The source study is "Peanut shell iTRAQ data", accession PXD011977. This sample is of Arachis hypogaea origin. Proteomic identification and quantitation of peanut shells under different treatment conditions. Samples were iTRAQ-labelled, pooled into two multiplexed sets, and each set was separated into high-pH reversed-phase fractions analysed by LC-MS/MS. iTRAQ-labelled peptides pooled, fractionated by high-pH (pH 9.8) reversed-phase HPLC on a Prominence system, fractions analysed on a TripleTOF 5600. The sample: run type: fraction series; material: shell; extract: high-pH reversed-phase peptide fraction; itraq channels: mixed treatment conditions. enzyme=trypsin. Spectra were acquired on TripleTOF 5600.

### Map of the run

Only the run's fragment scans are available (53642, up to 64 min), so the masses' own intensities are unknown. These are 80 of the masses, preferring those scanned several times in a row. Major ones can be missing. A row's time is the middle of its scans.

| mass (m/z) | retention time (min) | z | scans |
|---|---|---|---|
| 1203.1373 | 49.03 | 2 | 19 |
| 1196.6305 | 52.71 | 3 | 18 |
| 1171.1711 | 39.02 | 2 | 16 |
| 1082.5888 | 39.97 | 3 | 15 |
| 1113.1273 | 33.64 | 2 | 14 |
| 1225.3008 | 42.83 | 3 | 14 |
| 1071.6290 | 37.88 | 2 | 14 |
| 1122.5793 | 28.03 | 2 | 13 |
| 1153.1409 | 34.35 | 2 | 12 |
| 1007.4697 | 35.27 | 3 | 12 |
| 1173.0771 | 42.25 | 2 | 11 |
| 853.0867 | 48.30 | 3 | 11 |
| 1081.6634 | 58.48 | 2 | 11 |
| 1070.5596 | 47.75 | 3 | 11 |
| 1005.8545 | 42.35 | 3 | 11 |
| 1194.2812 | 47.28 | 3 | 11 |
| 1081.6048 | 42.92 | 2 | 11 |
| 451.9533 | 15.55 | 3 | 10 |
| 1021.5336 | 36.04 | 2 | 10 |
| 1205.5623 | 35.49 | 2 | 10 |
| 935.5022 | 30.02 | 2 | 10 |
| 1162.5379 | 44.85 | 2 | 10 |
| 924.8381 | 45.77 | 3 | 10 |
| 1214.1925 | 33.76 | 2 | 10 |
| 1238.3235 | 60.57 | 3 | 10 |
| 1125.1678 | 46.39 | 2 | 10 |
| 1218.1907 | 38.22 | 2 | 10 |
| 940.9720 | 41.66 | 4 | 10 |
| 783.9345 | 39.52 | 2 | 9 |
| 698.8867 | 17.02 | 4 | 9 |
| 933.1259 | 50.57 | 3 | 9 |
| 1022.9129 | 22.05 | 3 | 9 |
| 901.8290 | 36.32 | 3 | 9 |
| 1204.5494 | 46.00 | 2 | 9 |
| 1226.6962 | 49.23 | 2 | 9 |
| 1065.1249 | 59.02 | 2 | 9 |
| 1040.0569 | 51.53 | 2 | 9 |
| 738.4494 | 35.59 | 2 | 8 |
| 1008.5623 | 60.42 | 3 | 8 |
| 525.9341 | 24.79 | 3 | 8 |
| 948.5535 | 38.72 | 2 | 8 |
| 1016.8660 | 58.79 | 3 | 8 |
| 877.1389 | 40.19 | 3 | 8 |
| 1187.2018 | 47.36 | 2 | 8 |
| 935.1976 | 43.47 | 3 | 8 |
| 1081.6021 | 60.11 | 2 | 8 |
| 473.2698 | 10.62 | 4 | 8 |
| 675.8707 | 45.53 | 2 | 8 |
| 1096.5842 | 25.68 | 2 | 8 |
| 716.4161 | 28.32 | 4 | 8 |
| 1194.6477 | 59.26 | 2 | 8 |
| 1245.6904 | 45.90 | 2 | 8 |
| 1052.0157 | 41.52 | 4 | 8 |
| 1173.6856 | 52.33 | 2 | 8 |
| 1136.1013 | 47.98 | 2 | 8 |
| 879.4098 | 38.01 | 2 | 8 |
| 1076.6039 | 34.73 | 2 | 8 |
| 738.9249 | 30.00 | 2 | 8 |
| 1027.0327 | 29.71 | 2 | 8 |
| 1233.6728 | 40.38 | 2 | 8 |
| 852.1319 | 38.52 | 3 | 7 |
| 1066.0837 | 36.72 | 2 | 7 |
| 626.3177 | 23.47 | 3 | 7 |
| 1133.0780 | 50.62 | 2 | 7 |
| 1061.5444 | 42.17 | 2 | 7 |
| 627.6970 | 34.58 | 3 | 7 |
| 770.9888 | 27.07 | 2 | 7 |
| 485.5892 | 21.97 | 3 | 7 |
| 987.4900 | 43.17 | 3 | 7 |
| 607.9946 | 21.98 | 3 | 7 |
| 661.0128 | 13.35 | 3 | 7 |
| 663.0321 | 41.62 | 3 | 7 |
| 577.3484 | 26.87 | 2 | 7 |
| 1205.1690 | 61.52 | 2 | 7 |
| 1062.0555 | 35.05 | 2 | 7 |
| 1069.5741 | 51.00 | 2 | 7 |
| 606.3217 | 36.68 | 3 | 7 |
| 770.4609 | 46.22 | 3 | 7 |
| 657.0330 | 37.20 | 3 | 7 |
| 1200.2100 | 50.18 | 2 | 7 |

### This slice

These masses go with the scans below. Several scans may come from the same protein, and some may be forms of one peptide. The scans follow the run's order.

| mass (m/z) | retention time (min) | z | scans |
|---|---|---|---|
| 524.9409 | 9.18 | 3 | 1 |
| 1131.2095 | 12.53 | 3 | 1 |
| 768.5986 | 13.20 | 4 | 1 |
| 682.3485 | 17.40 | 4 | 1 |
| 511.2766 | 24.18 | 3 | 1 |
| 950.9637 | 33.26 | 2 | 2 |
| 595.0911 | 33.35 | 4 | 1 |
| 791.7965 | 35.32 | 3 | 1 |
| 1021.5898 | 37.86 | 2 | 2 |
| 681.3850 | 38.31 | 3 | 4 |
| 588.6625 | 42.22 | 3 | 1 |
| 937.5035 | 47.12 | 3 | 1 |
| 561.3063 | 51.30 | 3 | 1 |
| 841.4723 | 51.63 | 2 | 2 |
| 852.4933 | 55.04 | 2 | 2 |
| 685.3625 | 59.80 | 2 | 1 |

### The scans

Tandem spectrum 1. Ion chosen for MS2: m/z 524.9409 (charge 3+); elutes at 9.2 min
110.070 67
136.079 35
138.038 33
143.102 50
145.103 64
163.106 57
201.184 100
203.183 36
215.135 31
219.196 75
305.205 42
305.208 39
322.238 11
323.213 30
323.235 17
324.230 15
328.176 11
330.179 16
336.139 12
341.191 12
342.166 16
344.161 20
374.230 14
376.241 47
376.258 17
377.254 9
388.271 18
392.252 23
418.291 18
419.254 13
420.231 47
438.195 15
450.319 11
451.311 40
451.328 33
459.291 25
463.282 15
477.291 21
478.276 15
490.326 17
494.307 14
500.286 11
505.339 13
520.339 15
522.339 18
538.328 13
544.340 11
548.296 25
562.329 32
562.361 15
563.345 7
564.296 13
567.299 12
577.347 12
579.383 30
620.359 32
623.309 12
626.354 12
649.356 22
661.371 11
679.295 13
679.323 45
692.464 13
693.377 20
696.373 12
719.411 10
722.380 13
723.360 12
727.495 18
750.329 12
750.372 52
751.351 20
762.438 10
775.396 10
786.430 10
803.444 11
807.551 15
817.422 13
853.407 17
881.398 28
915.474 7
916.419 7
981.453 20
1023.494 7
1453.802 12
Candidate: [+304.2054]-DGSDAMLQK[+304.2054]
Est. probability: 99%
Not ruled out: -
Labelled peaks:
392.252 a1
420.231 b1
451.311 y1
562.361 y2-NH3
564.296 b3
579.383 y2
679.323 b4
692.464 y3
750.372 b5
853.407 a6
881.398 b6

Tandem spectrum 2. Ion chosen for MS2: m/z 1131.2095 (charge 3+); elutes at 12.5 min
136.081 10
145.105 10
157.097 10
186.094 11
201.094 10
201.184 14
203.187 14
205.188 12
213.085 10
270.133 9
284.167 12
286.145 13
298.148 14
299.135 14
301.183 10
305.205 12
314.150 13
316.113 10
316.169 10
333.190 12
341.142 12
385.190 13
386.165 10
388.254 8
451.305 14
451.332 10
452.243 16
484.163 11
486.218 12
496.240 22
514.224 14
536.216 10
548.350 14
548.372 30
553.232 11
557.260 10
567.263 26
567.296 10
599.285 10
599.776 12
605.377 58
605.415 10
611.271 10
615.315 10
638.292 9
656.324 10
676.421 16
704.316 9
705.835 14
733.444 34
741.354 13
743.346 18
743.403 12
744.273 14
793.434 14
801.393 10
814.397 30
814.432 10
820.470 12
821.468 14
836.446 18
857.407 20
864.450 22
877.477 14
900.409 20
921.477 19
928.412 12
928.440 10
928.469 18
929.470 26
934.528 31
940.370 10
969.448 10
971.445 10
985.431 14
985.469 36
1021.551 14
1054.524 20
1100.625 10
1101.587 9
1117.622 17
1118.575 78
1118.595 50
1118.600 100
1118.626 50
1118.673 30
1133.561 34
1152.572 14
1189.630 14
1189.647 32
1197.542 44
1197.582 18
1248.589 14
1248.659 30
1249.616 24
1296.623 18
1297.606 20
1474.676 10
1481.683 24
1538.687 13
Candidate: [+304.2054]-M[+15.9949]YQGGAGPDVGGAGAAEDDYAPSGGSGAGPK[+304.2054]
Est. probability: 99%
Not ruled out: -
Labelled peaks:
299.135 internal PSGG
316.113 internal AED
341.142 internal AGPD
386.165 internal PSGGS
452.243 b1
548.372 y2
605.377 y3
615.315 b2
676.421 y4
733.444 y5
820.470 y6
857.407 b5
864.450 b6-CH4SO
928.440 b6
934.528 y8
985.469 b7
1021.551 y9
1101.587 y10-NH3
1118.600 y10
1189.647 y11
1197.542 b9
1296.623 b10
1481.683 b13
1538.687 b14

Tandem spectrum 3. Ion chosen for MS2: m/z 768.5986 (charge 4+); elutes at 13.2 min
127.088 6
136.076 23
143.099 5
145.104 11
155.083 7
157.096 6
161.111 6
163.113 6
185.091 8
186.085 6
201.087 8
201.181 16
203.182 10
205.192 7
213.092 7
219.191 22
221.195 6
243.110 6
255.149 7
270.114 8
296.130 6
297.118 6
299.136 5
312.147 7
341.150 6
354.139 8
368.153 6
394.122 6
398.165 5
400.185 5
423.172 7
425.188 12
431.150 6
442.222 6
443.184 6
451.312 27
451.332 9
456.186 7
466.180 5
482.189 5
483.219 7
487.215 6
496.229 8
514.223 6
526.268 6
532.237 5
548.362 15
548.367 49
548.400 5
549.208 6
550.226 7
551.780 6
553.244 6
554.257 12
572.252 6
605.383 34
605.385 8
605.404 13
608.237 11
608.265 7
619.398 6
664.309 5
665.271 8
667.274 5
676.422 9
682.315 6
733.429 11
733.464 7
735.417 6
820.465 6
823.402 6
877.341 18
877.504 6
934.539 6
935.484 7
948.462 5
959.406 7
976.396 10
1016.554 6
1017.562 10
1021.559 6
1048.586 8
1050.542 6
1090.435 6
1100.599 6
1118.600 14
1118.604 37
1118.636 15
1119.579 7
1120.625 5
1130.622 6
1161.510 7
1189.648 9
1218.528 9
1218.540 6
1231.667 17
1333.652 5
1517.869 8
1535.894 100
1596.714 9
Relative to scan 2, this peptide measures about 320.24 Da lighter. Recurring here: scan 2's y2, y3, y4, y8, y9, y10 and y11.
Candidate: MYQGGAGPDVGGAGAAEDDYAPSGGSGAGPK[+304.2054]
Est. probability: 99%
Not ruled out: -
Labelled peaks:
136.076 Imm-Y
243.110 internal QGG
299.136 internal PSGG
394.122 internal DDY
423.172 b3
451.312 y1
548.367 y2
605.385 y3
665.271 b7
676.422 y4
733.464 y5
877.341 b9
877.504 y7
934.539 y8
959.406 b10-NH3
1021.559 y9
1100.599 y10-H2O
1118.604 y10
1161.510 b13
1189.648 y11
1218.528 b14

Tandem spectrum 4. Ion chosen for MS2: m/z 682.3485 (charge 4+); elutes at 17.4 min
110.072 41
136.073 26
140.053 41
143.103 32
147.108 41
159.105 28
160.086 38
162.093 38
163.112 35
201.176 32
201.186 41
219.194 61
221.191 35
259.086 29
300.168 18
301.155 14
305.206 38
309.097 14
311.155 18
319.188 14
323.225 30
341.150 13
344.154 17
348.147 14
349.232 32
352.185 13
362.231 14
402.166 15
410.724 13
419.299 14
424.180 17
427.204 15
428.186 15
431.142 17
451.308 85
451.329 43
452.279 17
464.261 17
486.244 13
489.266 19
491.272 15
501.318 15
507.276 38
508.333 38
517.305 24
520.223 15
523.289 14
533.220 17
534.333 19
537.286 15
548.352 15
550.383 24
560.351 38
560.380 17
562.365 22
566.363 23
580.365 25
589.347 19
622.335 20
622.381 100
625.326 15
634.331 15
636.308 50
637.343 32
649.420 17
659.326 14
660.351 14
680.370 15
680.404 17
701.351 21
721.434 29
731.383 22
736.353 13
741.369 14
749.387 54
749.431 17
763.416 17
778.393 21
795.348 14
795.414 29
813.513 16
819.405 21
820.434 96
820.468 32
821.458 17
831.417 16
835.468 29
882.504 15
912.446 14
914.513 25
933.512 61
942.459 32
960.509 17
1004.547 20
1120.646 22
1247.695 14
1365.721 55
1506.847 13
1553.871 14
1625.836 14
Candidate: [+304.2054]-SDELALASGEQGESVNNVGNK[+304.2054]
Est. probability: 90%
Not ruled out: -
Labelled peaks:
451.308 y1
489.266 b2-H2O
507.276 b2
622.381 y3
636.308 b3
721.434 y4
731.383 b4-H2O
749.387 b4
820.434 b5
933.512 b6
1004.547 b7

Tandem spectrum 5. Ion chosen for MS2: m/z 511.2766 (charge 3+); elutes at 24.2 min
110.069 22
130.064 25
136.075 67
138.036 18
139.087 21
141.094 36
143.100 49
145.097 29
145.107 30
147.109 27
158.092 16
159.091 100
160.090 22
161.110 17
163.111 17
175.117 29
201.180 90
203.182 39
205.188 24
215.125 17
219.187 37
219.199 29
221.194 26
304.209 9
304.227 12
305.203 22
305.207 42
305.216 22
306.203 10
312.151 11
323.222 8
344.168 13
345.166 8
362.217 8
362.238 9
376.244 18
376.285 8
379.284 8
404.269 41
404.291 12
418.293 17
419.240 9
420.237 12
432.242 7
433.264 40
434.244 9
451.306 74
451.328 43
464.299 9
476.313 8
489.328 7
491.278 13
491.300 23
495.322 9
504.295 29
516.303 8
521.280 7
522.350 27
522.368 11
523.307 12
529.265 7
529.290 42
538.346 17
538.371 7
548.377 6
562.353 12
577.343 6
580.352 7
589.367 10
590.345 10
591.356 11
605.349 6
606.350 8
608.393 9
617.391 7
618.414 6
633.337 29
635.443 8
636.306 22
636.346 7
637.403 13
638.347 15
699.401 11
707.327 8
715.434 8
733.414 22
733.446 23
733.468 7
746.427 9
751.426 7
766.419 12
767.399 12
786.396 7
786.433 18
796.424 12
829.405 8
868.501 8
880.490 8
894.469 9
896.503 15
Candidate: [+304.2054]-QAELSGIPAWR
Est. probability: 95%
Not ruled out: -
Labelled peaks:
158.092 y1-NH3
159.091 Imm-W
175.117 y1
344.168 y2-NH3
432.242 y3
433.264 b1
476.313 a2
529.290 y4
605.349 a3
699.401 y6
746.427 b4
786.433 y7

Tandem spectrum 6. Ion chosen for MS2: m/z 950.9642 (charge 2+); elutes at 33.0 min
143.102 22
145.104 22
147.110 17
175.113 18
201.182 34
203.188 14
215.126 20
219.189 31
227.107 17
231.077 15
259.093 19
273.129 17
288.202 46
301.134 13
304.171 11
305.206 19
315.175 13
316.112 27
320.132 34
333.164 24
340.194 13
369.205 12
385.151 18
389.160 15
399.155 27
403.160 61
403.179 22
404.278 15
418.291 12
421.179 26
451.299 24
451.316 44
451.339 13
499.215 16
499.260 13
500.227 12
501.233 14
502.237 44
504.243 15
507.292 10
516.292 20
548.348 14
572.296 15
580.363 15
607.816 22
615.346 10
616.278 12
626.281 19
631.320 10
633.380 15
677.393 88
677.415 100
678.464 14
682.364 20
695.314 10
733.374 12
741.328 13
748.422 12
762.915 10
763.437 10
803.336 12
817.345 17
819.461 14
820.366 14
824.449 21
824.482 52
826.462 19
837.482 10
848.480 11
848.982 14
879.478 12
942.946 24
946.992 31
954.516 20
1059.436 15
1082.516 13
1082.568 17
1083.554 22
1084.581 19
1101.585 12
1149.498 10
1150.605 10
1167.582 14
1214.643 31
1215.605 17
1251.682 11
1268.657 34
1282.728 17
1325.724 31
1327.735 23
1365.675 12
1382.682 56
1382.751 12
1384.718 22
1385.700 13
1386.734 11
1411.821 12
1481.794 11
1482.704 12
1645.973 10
Candidate: no reliable match

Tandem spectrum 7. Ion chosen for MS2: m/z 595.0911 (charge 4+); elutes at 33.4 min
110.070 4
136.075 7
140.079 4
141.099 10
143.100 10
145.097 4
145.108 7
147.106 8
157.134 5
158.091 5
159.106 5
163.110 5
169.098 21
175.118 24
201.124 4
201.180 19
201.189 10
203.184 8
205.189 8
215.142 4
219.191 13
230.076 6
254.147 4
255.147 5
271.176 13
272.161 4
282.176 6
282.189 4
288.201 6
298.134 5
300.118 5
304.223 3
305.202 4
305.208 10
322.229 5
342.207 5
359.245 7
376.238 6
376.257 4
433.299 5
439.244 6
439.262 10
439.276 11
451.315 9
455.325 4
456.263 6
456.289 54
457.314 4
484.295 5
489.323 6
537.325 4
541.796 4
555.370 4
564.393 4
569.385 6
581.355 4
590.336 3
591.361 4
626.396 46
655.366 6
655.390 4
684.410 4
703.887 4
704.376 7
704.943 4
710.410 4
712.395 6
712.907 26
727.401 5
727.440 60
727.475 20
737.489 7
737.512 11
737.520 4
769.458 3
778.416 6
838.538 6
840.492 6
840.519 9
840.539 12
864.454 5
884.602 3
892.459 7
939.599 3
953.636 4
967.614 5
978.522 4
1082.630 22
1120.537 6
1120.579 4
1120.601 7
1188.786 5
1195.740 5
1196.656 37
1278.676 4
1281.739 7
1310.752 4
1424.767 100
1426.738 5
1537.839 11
Candidate: [+304.2054]-K[+304.2054]TEDNLDILTGLPAIR
Est. probability: 99%
Not ruled out: -
Labelled peaks:
158.091 y1-NH3
169.098 internal PA
175.118 y1
230.076 internal DN
254.147 internal LTG-H2O
271.176 y2-NH3
272.161 internal LTG
288.201 y2
359.245 y3
439.262 y4-NH3
456.289 y4
569.385 y5
590.336 b5-NH3^2
591.361 y11^2
626.396 y6
655.390 b6^2
703.887 b7-H2O^2
704.376 b7-NH3^2
710.410 y7-NH3
712.907 b7^2
727.440 y7
737.512 b1
840.539 y8
939.599 a3
967.614 b3
1082.630 b4
1196.656 b5
1424.767 b7
1537.839 b8

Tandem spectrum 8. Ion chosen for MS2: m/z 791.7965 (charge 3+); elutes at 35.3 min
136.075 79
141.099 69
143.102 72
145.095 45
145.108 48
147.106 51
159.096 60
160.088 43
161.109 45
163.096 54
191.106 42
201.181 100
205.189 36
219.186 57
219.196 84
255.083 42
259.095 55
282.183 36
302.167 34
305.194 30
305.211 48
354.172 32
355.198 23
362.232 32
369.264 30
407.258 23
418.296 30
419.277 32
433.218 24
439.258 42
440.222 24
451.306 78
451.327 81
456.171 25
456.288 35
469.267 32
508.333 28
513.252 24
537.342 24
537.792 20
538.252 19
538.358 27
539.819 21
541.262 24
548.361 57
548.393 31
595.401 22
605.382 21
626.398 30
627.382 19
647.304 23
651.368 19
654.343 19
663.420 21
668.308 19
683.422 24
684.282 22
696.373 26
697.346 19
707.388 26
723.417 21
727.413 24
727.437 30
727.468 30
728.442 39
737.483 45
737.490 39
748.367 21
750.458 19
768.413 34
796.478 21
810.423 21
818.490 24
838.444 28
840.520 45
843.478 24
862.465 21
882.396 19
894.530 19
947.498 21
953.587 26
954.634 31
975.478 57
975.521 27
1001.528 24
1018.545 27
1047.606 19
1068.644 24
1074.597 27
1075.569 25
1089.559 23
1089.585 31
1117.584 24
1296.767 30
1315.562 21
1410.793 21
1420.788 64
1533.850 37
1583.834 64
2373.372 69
Candidate: [+304.2054]-K[+304.2054]PEDNLDILTGLPAIR
Est. probability: 90%
Not ruled out: -
Labelled peaks:
305.194 y6-NH3^2
305.211 whole tag
369.264 b1^2
439.258 y4-NH3
456.288 y4
539.819 b4^2
626.398 y6
727.437 y7
810.423 y15-NH3^2
840.520 y8
1068.644 y10
1410.793 y13
1420.788 b7
1533.850 b8

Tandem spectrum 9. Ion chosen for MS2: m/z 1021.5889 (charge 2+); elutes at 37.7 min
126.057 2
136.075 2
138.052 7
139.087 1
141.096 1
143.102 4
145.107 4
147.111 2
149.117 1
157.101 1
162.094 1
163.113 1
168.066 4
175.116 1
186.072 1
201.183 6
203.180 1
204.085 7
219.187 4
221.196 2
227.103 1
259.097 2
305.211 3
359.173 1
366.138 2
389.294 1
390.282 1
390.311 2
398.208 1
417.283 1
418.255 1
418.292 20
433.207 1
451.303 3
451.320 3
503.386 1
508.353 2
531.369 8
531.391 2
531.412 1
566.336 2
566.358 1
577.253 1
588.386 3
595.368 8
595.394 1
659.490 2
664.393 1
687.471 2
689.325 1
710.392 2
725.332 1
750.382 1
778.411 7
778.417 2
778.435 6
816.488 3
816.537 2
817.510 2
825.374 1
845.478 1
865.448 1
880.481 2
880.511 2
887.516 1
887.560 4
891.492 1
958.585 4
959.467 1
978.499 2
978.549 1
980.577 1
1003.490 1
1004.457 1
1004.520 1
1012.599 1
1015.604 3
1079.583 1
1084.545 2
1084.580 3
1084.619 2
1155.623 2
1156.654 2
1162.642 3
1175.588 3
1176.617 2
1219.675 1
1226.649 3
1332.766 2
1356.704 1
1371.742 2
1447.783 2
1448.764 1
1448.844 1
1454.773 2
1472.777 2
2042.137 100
Candidate: [+304.2054]-LIGVEAAGFGLDSGK[+304.2054]
Est. probability: 99%
Not ruled out: -
Labelled peaks:
305.211 whole tag
418.292 b1
433.207 internal FGLD
451.320 y1
503.386 a2
531.391 b2
595.368 y3
687.471 b4
710.392 y4
880.511 y6
887.560 b6
958.585 b7
1012.599 prec-H2O^2
1015.604 b8
1084.580 y8
1155.623 y9
1219.675 b10
1226.649 y10
1332.766 b11
1447.783 b12
1454.773 y12

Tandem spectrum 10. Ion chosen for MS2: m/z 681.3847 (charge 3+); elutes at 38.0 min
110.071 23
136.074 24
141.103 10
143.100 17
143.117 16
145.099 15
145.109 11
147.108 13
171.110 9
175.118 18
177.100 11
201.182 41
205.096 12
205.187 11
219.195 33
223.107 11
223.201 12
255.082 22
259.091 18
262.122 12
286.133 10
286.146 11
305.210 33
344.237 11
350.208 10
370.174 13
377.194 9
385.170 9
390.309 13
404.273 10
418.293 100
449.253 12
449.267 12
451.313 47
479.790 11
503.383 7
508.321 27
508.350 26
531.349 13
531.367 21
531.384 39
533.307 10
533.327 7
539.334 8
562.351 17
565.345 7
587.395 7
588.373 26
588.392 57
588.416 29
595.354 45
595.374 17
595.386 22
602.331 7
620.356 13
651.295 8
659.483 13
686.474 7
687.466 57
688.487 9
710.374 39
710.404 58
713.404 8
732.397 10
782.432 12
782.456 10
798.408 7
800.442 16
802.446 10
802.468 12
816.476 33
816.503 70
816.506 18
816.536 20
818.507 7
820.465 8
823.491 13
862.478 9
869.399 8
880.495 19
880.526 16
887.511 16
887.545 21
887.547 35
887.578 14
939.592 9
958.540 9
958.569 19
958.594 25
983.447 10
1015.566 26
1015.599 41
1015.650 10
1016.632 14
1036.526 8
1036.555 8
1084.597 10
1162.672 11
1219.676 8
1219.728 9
The same neutral mass as scan 9, in a different charge state and at about the same time. Recurring here: that scan's b7, b8, b10, y1, y3, y4, y6 and y8.
Candidate: [+304.2054]-LIGVEAAGFGLDSGK[+304.2054]
Est. probability: 99%
Not ruled out: -
Labelled peaks:
305.210 whole tag
390.309 a1
418.293 b1
451.313 y1
503.383 a2
531.384 b2
588.392 b3
595.374 y3
687.466 b4
710.404 y4
816.506 b5
823.491 y5
862.478 y6-H2O
880.495 y6
887.547 b6
958.594 b7
1015.599 b8
1084.597 y8
1162.672 b9
1219.676 b10

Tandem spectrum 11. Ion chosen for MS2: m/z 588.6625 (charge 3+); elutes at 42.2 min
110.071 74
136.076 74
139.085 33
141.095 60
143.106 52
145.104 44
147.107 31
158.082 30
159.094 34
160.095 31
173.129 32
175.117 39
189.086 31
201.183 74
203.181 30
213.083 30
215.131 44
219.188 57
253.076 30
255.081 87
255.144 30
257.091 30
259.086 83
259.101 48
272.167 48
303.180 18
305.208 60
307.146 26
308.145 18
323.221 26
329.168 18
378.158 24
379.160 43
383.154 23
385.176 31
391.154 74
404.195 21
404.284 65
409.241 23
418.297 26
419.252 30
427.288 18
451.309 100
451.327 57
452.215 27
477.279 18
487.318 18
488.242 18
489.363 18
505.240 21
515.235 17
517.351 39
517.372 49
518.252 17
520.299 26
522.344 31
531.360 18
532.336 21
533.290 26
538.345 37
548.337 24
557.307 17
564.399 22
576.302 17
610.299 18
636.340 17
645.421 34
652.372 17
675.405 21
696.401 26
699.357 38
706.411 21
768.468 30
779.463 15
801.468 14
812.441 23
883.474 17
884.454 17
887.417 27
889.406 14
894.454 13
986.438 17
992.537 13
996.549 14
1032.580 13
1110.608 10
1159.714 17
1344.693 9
Candidate: [+304.2054]-VLHNIAITEFFR
Est. probability: 90%
Not ruled out: -
Labelled peaks:
110.071 Imm-H
175.117 y1
404.284 b1
489.363 a2
517.372 b2
699.357 y5
768.468 b4
812.441 y6
883.474 y7
996.549 y8
1110.608 y9

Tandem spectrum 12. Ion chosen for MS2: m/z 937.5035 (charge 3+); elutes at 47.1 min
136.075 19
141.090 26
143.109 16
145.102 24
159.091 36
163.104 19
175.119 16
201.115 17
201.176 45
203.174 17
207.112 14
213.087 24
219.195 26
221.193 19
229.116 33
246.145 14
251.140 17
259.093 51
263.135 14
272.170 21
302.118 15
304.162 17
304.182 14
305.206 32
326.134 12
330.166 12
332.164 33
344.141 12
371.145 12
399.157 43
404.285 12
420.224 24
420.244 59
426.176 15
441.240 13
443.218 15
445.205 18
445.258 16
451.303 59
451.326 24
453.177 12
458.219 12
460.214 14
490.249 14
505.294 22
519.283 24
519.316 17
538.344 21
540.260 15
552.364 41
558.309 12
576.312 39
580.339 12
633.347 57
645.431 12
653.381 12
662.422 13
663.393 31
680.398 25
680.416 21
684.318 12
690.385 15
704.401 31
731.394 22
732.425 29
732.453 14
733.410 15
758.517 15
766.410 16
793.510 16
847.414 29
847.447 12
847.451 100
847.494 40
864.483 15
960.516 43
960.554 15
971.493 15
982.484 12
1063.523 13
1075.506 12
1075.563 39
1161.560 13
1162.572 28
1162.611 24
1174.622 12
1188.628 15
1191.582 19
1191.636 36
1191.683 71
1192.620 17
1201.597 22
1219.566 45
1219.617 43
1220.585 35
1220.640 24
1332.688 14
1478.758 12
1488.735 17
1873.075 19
Candidate: [+304.2054]-DVGGVDLDSGISSLPDWIQTK[+304.2054]
Est. probability: 99%
Not ruled out: -
Labelled peaks:
159.091 Imm-W
420.244 b1
443.218 internal VDLD
451.326 y1
519.316 b2
552.364 y2
558.309 b3-H2O
633.347 b4
662.422 y3-H2O
663.393 y3-NH3
680.416 y3
731.394 y10-NH3^2
732.425 b5
793.510 y4
847.447 b6
960.516 b7
1075.563 b8
1162.572 b9
1174.622 y7-NH3
1191.683 y7
1201.597 b10-H2O
1219.617 b10
1332.688 b11
1488.735 b13-H2O

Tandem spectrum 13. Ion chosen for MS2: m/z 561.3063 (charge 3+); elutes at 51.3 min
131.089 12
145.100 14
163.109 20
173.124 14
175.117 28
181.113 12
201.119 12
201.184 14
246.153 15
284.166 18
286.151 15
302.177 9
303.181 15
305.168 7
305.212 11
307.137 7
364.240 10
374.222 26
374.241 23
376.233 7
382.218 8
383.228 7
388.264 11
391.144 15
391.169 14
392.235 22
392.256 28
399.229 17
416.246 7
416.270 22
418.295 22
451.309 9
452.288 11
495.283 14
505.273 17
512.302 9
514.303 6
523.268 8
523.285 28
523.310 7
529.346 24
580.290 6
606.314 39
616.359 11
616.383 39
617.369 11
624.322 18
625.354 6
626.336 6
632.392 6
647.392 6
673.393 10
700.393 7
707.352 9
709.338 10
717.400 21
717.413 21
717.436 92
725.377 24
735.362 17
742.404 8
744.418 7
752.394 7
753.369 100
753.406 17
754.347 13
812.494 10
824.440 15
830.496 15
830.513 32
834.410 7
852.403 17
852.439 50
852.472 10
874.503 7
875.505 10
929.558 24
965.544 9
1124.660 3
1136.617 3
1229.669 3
Candidate: [+304.2054]-SMTEVITSILQR
Est. probability: 99%
Not ruled out: -
Labelled peaks:
175.117 y1
286.151 y2-NH3
303.181 y2
305.212 whole tag
399.229 y3-NH3
416.270 y3
495.283 a2
505.273 b2-H2O
523.285 b2
529.346 y4
606.314 b3-H2O
616.383 y5
624.322 b3
700.393 y6-NH3
717.436 y6
735.362 b4-H2O
753.369 b4
812.494 y7-H2O
830.513 y7
852.439 b5
965.544 b6

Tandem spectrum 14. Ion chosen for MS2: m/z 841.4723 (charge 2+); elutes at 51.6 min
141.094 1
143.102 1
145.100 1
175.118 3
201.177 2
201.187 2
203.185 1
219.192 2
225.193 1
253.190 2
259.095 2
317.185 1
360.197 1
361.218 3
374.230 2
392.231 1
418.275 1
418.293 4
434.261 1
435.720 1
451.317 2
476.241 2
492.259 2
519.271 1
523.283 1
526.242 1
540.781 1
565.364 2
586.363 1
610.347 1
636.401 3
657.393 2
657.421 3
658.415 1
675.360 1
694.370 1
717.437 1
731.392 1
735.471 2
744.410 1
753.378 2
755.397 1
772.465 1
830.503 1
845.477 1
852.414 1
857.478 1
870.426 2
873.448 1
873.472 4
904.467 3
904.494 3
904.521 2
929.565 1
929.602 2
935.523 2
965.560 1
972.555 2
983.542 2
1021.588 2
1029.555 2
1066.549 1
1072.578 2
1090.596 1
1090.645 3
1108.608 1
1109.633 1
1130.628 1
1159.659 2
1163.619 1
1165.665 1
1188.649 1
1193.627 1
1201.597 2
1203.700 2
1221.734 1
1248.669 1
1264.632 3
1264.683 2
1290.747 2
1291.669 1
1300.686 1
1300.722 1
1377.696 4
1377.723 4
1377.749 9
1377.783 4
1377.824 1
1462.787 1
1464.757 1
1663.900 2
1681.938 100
Same neutral mass as scan 13, in a different charge state and at about the same time. Recurring here: that scan's b2, b4, y1, y6 and y7.
Candidate: [+304.2054]-SMTEVITSILQR
Est. probability: 70%
Not ruled out: [+304.2054]-LTLDFLGVGGMVR, probability 10%
Labelled peaks for the first candidate:
175.118 y1
523.283 b2
717.437 y6
753.378 b4
830.503 y7
929.565 y8
1159.659 y10
1248.669 b9-H2O
1681.938 prec

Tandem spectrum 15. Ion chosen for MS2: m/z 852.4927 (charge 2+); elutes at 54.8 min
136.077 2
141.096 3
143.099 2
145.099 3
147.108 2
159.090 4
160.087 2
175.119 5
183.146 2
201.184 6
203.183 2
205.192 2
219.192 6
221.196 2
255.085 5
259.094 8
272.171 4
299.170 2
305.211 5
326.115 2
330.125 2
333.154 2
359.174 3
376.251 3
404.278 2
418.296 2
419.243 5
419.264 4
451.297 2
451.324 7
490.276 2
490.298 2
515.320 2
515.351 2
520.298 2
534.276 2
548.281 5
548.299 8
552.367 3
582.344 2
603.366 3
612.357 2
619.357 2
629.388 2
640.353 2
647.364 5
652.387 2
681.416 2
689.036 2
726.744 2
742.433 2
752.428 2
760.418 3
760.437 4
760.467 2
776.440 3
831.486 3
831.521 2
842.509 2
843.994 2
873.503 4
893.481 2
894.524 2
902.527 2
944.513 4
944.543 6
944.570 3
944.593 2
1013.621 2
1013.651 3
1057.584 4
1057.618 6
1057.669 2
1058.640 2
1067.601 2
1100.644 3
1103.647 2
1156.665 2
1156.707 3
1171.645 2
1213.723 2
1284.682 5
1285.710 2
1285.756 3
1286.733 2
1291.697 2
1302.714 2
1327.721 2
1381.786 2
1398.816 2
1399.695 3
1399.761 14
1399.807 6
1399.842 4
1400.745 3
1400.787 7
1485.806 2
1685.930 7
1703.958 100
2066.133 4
Candidate: [+304.2054]-NEVIALMNLLNR
Est. probability: 99%
Not ruled out: -
Labelled peaks:
175.119 y1
305.211 whole tag
419.264 b1
515.320 y4
520.298 a2
548.299 b2
612.357 y5-NH3
647.364 b3
742.433 b4-H2O
760.418 y6
760.437 b4
831.486 b5
843.994 prec-NH3^2
873.503 y7
944.543 y8
944.570 b6
1057.618 y9
1156.707 y10
1171.645 b8-H2O
1285.710 y11
1302.714 b9
1398.816 b10-NH3

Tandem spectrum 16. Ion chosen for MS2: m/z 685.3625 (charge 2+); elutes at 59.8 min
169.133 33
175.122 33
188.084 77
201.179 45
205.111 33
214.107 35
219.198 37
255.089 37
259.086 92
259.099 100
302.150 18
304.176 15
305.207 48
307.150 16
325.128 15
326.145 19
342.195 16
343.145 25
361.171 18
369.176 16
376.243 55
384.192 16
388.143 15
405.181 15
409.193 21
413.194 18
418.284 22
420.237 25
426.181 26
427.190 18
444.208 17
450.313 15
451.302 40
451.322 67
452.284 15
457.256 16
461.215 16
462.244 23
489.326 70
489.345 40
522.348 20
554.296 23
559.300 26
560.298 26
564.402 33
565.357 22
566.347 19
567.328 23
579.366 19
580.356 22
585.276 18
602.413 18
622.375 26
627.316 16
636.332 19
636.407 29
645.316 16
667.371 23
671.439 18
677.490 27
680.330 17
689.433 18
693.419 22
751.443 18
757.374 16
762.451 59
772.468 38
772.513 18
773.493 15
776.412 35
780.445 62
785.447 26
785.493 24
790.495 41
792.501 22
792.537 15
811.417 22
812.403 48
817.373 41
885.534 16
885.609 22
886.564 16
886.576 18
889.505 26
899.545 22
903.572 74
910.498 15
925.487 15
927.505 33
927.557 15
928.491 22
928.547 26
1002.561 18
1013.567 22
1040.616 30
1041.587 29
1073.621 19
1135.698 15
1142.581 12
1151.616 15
Candidate: no reliable match

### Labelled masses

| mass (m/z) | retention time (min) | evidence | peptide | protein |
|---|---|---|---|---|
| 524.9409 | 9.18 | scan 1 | [+304.2054]-DGSDAMLQK[+304.2054] | X8 domain-containing protein (A0A445EJJ4) |
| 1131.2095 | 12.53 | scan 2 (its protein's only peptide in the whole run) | [+304.2054]-M[+15.9949]YQGGAGPDVGGAGAAEDDYAPSGGSGAGPK[+304.2054] | Heat shock cognate 70 kDa protein (A0A444YMG7) (rests on one peptide) |
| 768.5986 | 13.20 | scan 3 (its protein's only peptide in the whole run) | MYQGGAGPDVGGAGAAEDDYAPSGGSGAGPK[+304.2054] | Heat shock cognate 70 kDa protein (A0A444YMG7) (rests on one peptide) |
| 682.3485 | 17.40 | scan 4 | [+304.2054]-SDELALASGEQGESVNNVGNK[+304.2054] | Uncharacterized protein (A0A445AVY8) |
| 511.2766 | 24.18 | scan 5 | [+304.2054]-QAELSGIPAWR | Pterin-binding domain-containing protein (A0A445CI71) |
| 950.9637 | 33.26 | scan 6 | unknown | - |
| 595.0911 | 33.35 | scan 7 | [+304.2054]-K[+304.2054]TEDNLDILTGLPAIR | a variant or close relative of Pterin-binding domain-containing protein (A0A445CI71) |
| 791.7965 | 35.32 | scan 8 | [+304.2054]-K[+304.2054]PEDNLDILTGLPAIR | Pterin-binding domain-containing protein (A0A445CI71) |
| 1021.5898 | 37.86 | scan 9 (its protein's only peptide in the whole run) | [+304.2054]-LIGVEAAGFGLDSGK[+304.2054] | Tryptophan synthase (A0A445ALZ9) (rests on one peptide) |
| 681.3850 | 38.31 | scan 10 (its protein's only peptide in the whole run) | [+304.2054]-LIGVEAAGFGLDSGK[+304.2054] | Tryptophan synthase (A0A445ALZ9) (rests on one peptide) |
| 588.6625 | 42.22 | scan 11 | [+304.2054]-VLHNIAITEFFR | Uncharacterized protein (A0A445AVY8) |
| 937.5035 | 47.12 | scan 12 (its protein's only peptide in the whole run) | [+304.2054]-DVGGVDLDSGISSLPDWIQTK[+304.2054] | Metaxin (A0A445ENP2) (rests on one peptide) |
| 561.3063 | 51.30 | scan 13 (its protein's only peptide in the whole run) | [+304.2054]-SMTEVITSILQR | CBS domain-containing protein (A0A444XWK4) (rests on one peptide) |
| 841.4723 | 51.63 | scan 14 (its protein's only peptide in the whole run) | [+304.2054]-SMTEVITSILQR (uncertain) | CBS domain-containing protein (A0A444XWK4), if the peptide is right (rests on one peptide) |
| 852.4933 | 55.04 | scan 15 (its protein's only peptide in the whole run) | [+304.2054]-NEVIALMNLLNR | Endoplasmic reticulum oxidoreductin (A0A445CVE9) (rests on one peptide) |
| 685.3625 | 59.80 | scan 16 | unknown | - |

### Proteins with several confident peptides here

- Scans 4 and 11: 2 peptides of Uncharacterized protein (Ahy_B01g055337, A0A445AVY8). These scans cover residues 69-80 and 100-120 of its 853 residues.
- Scans 5, 7 and 8: 3 peptides of Pterin-binding domain-containing protein (Ahy_A07g037254, A0A445CI71) or of its close relatives.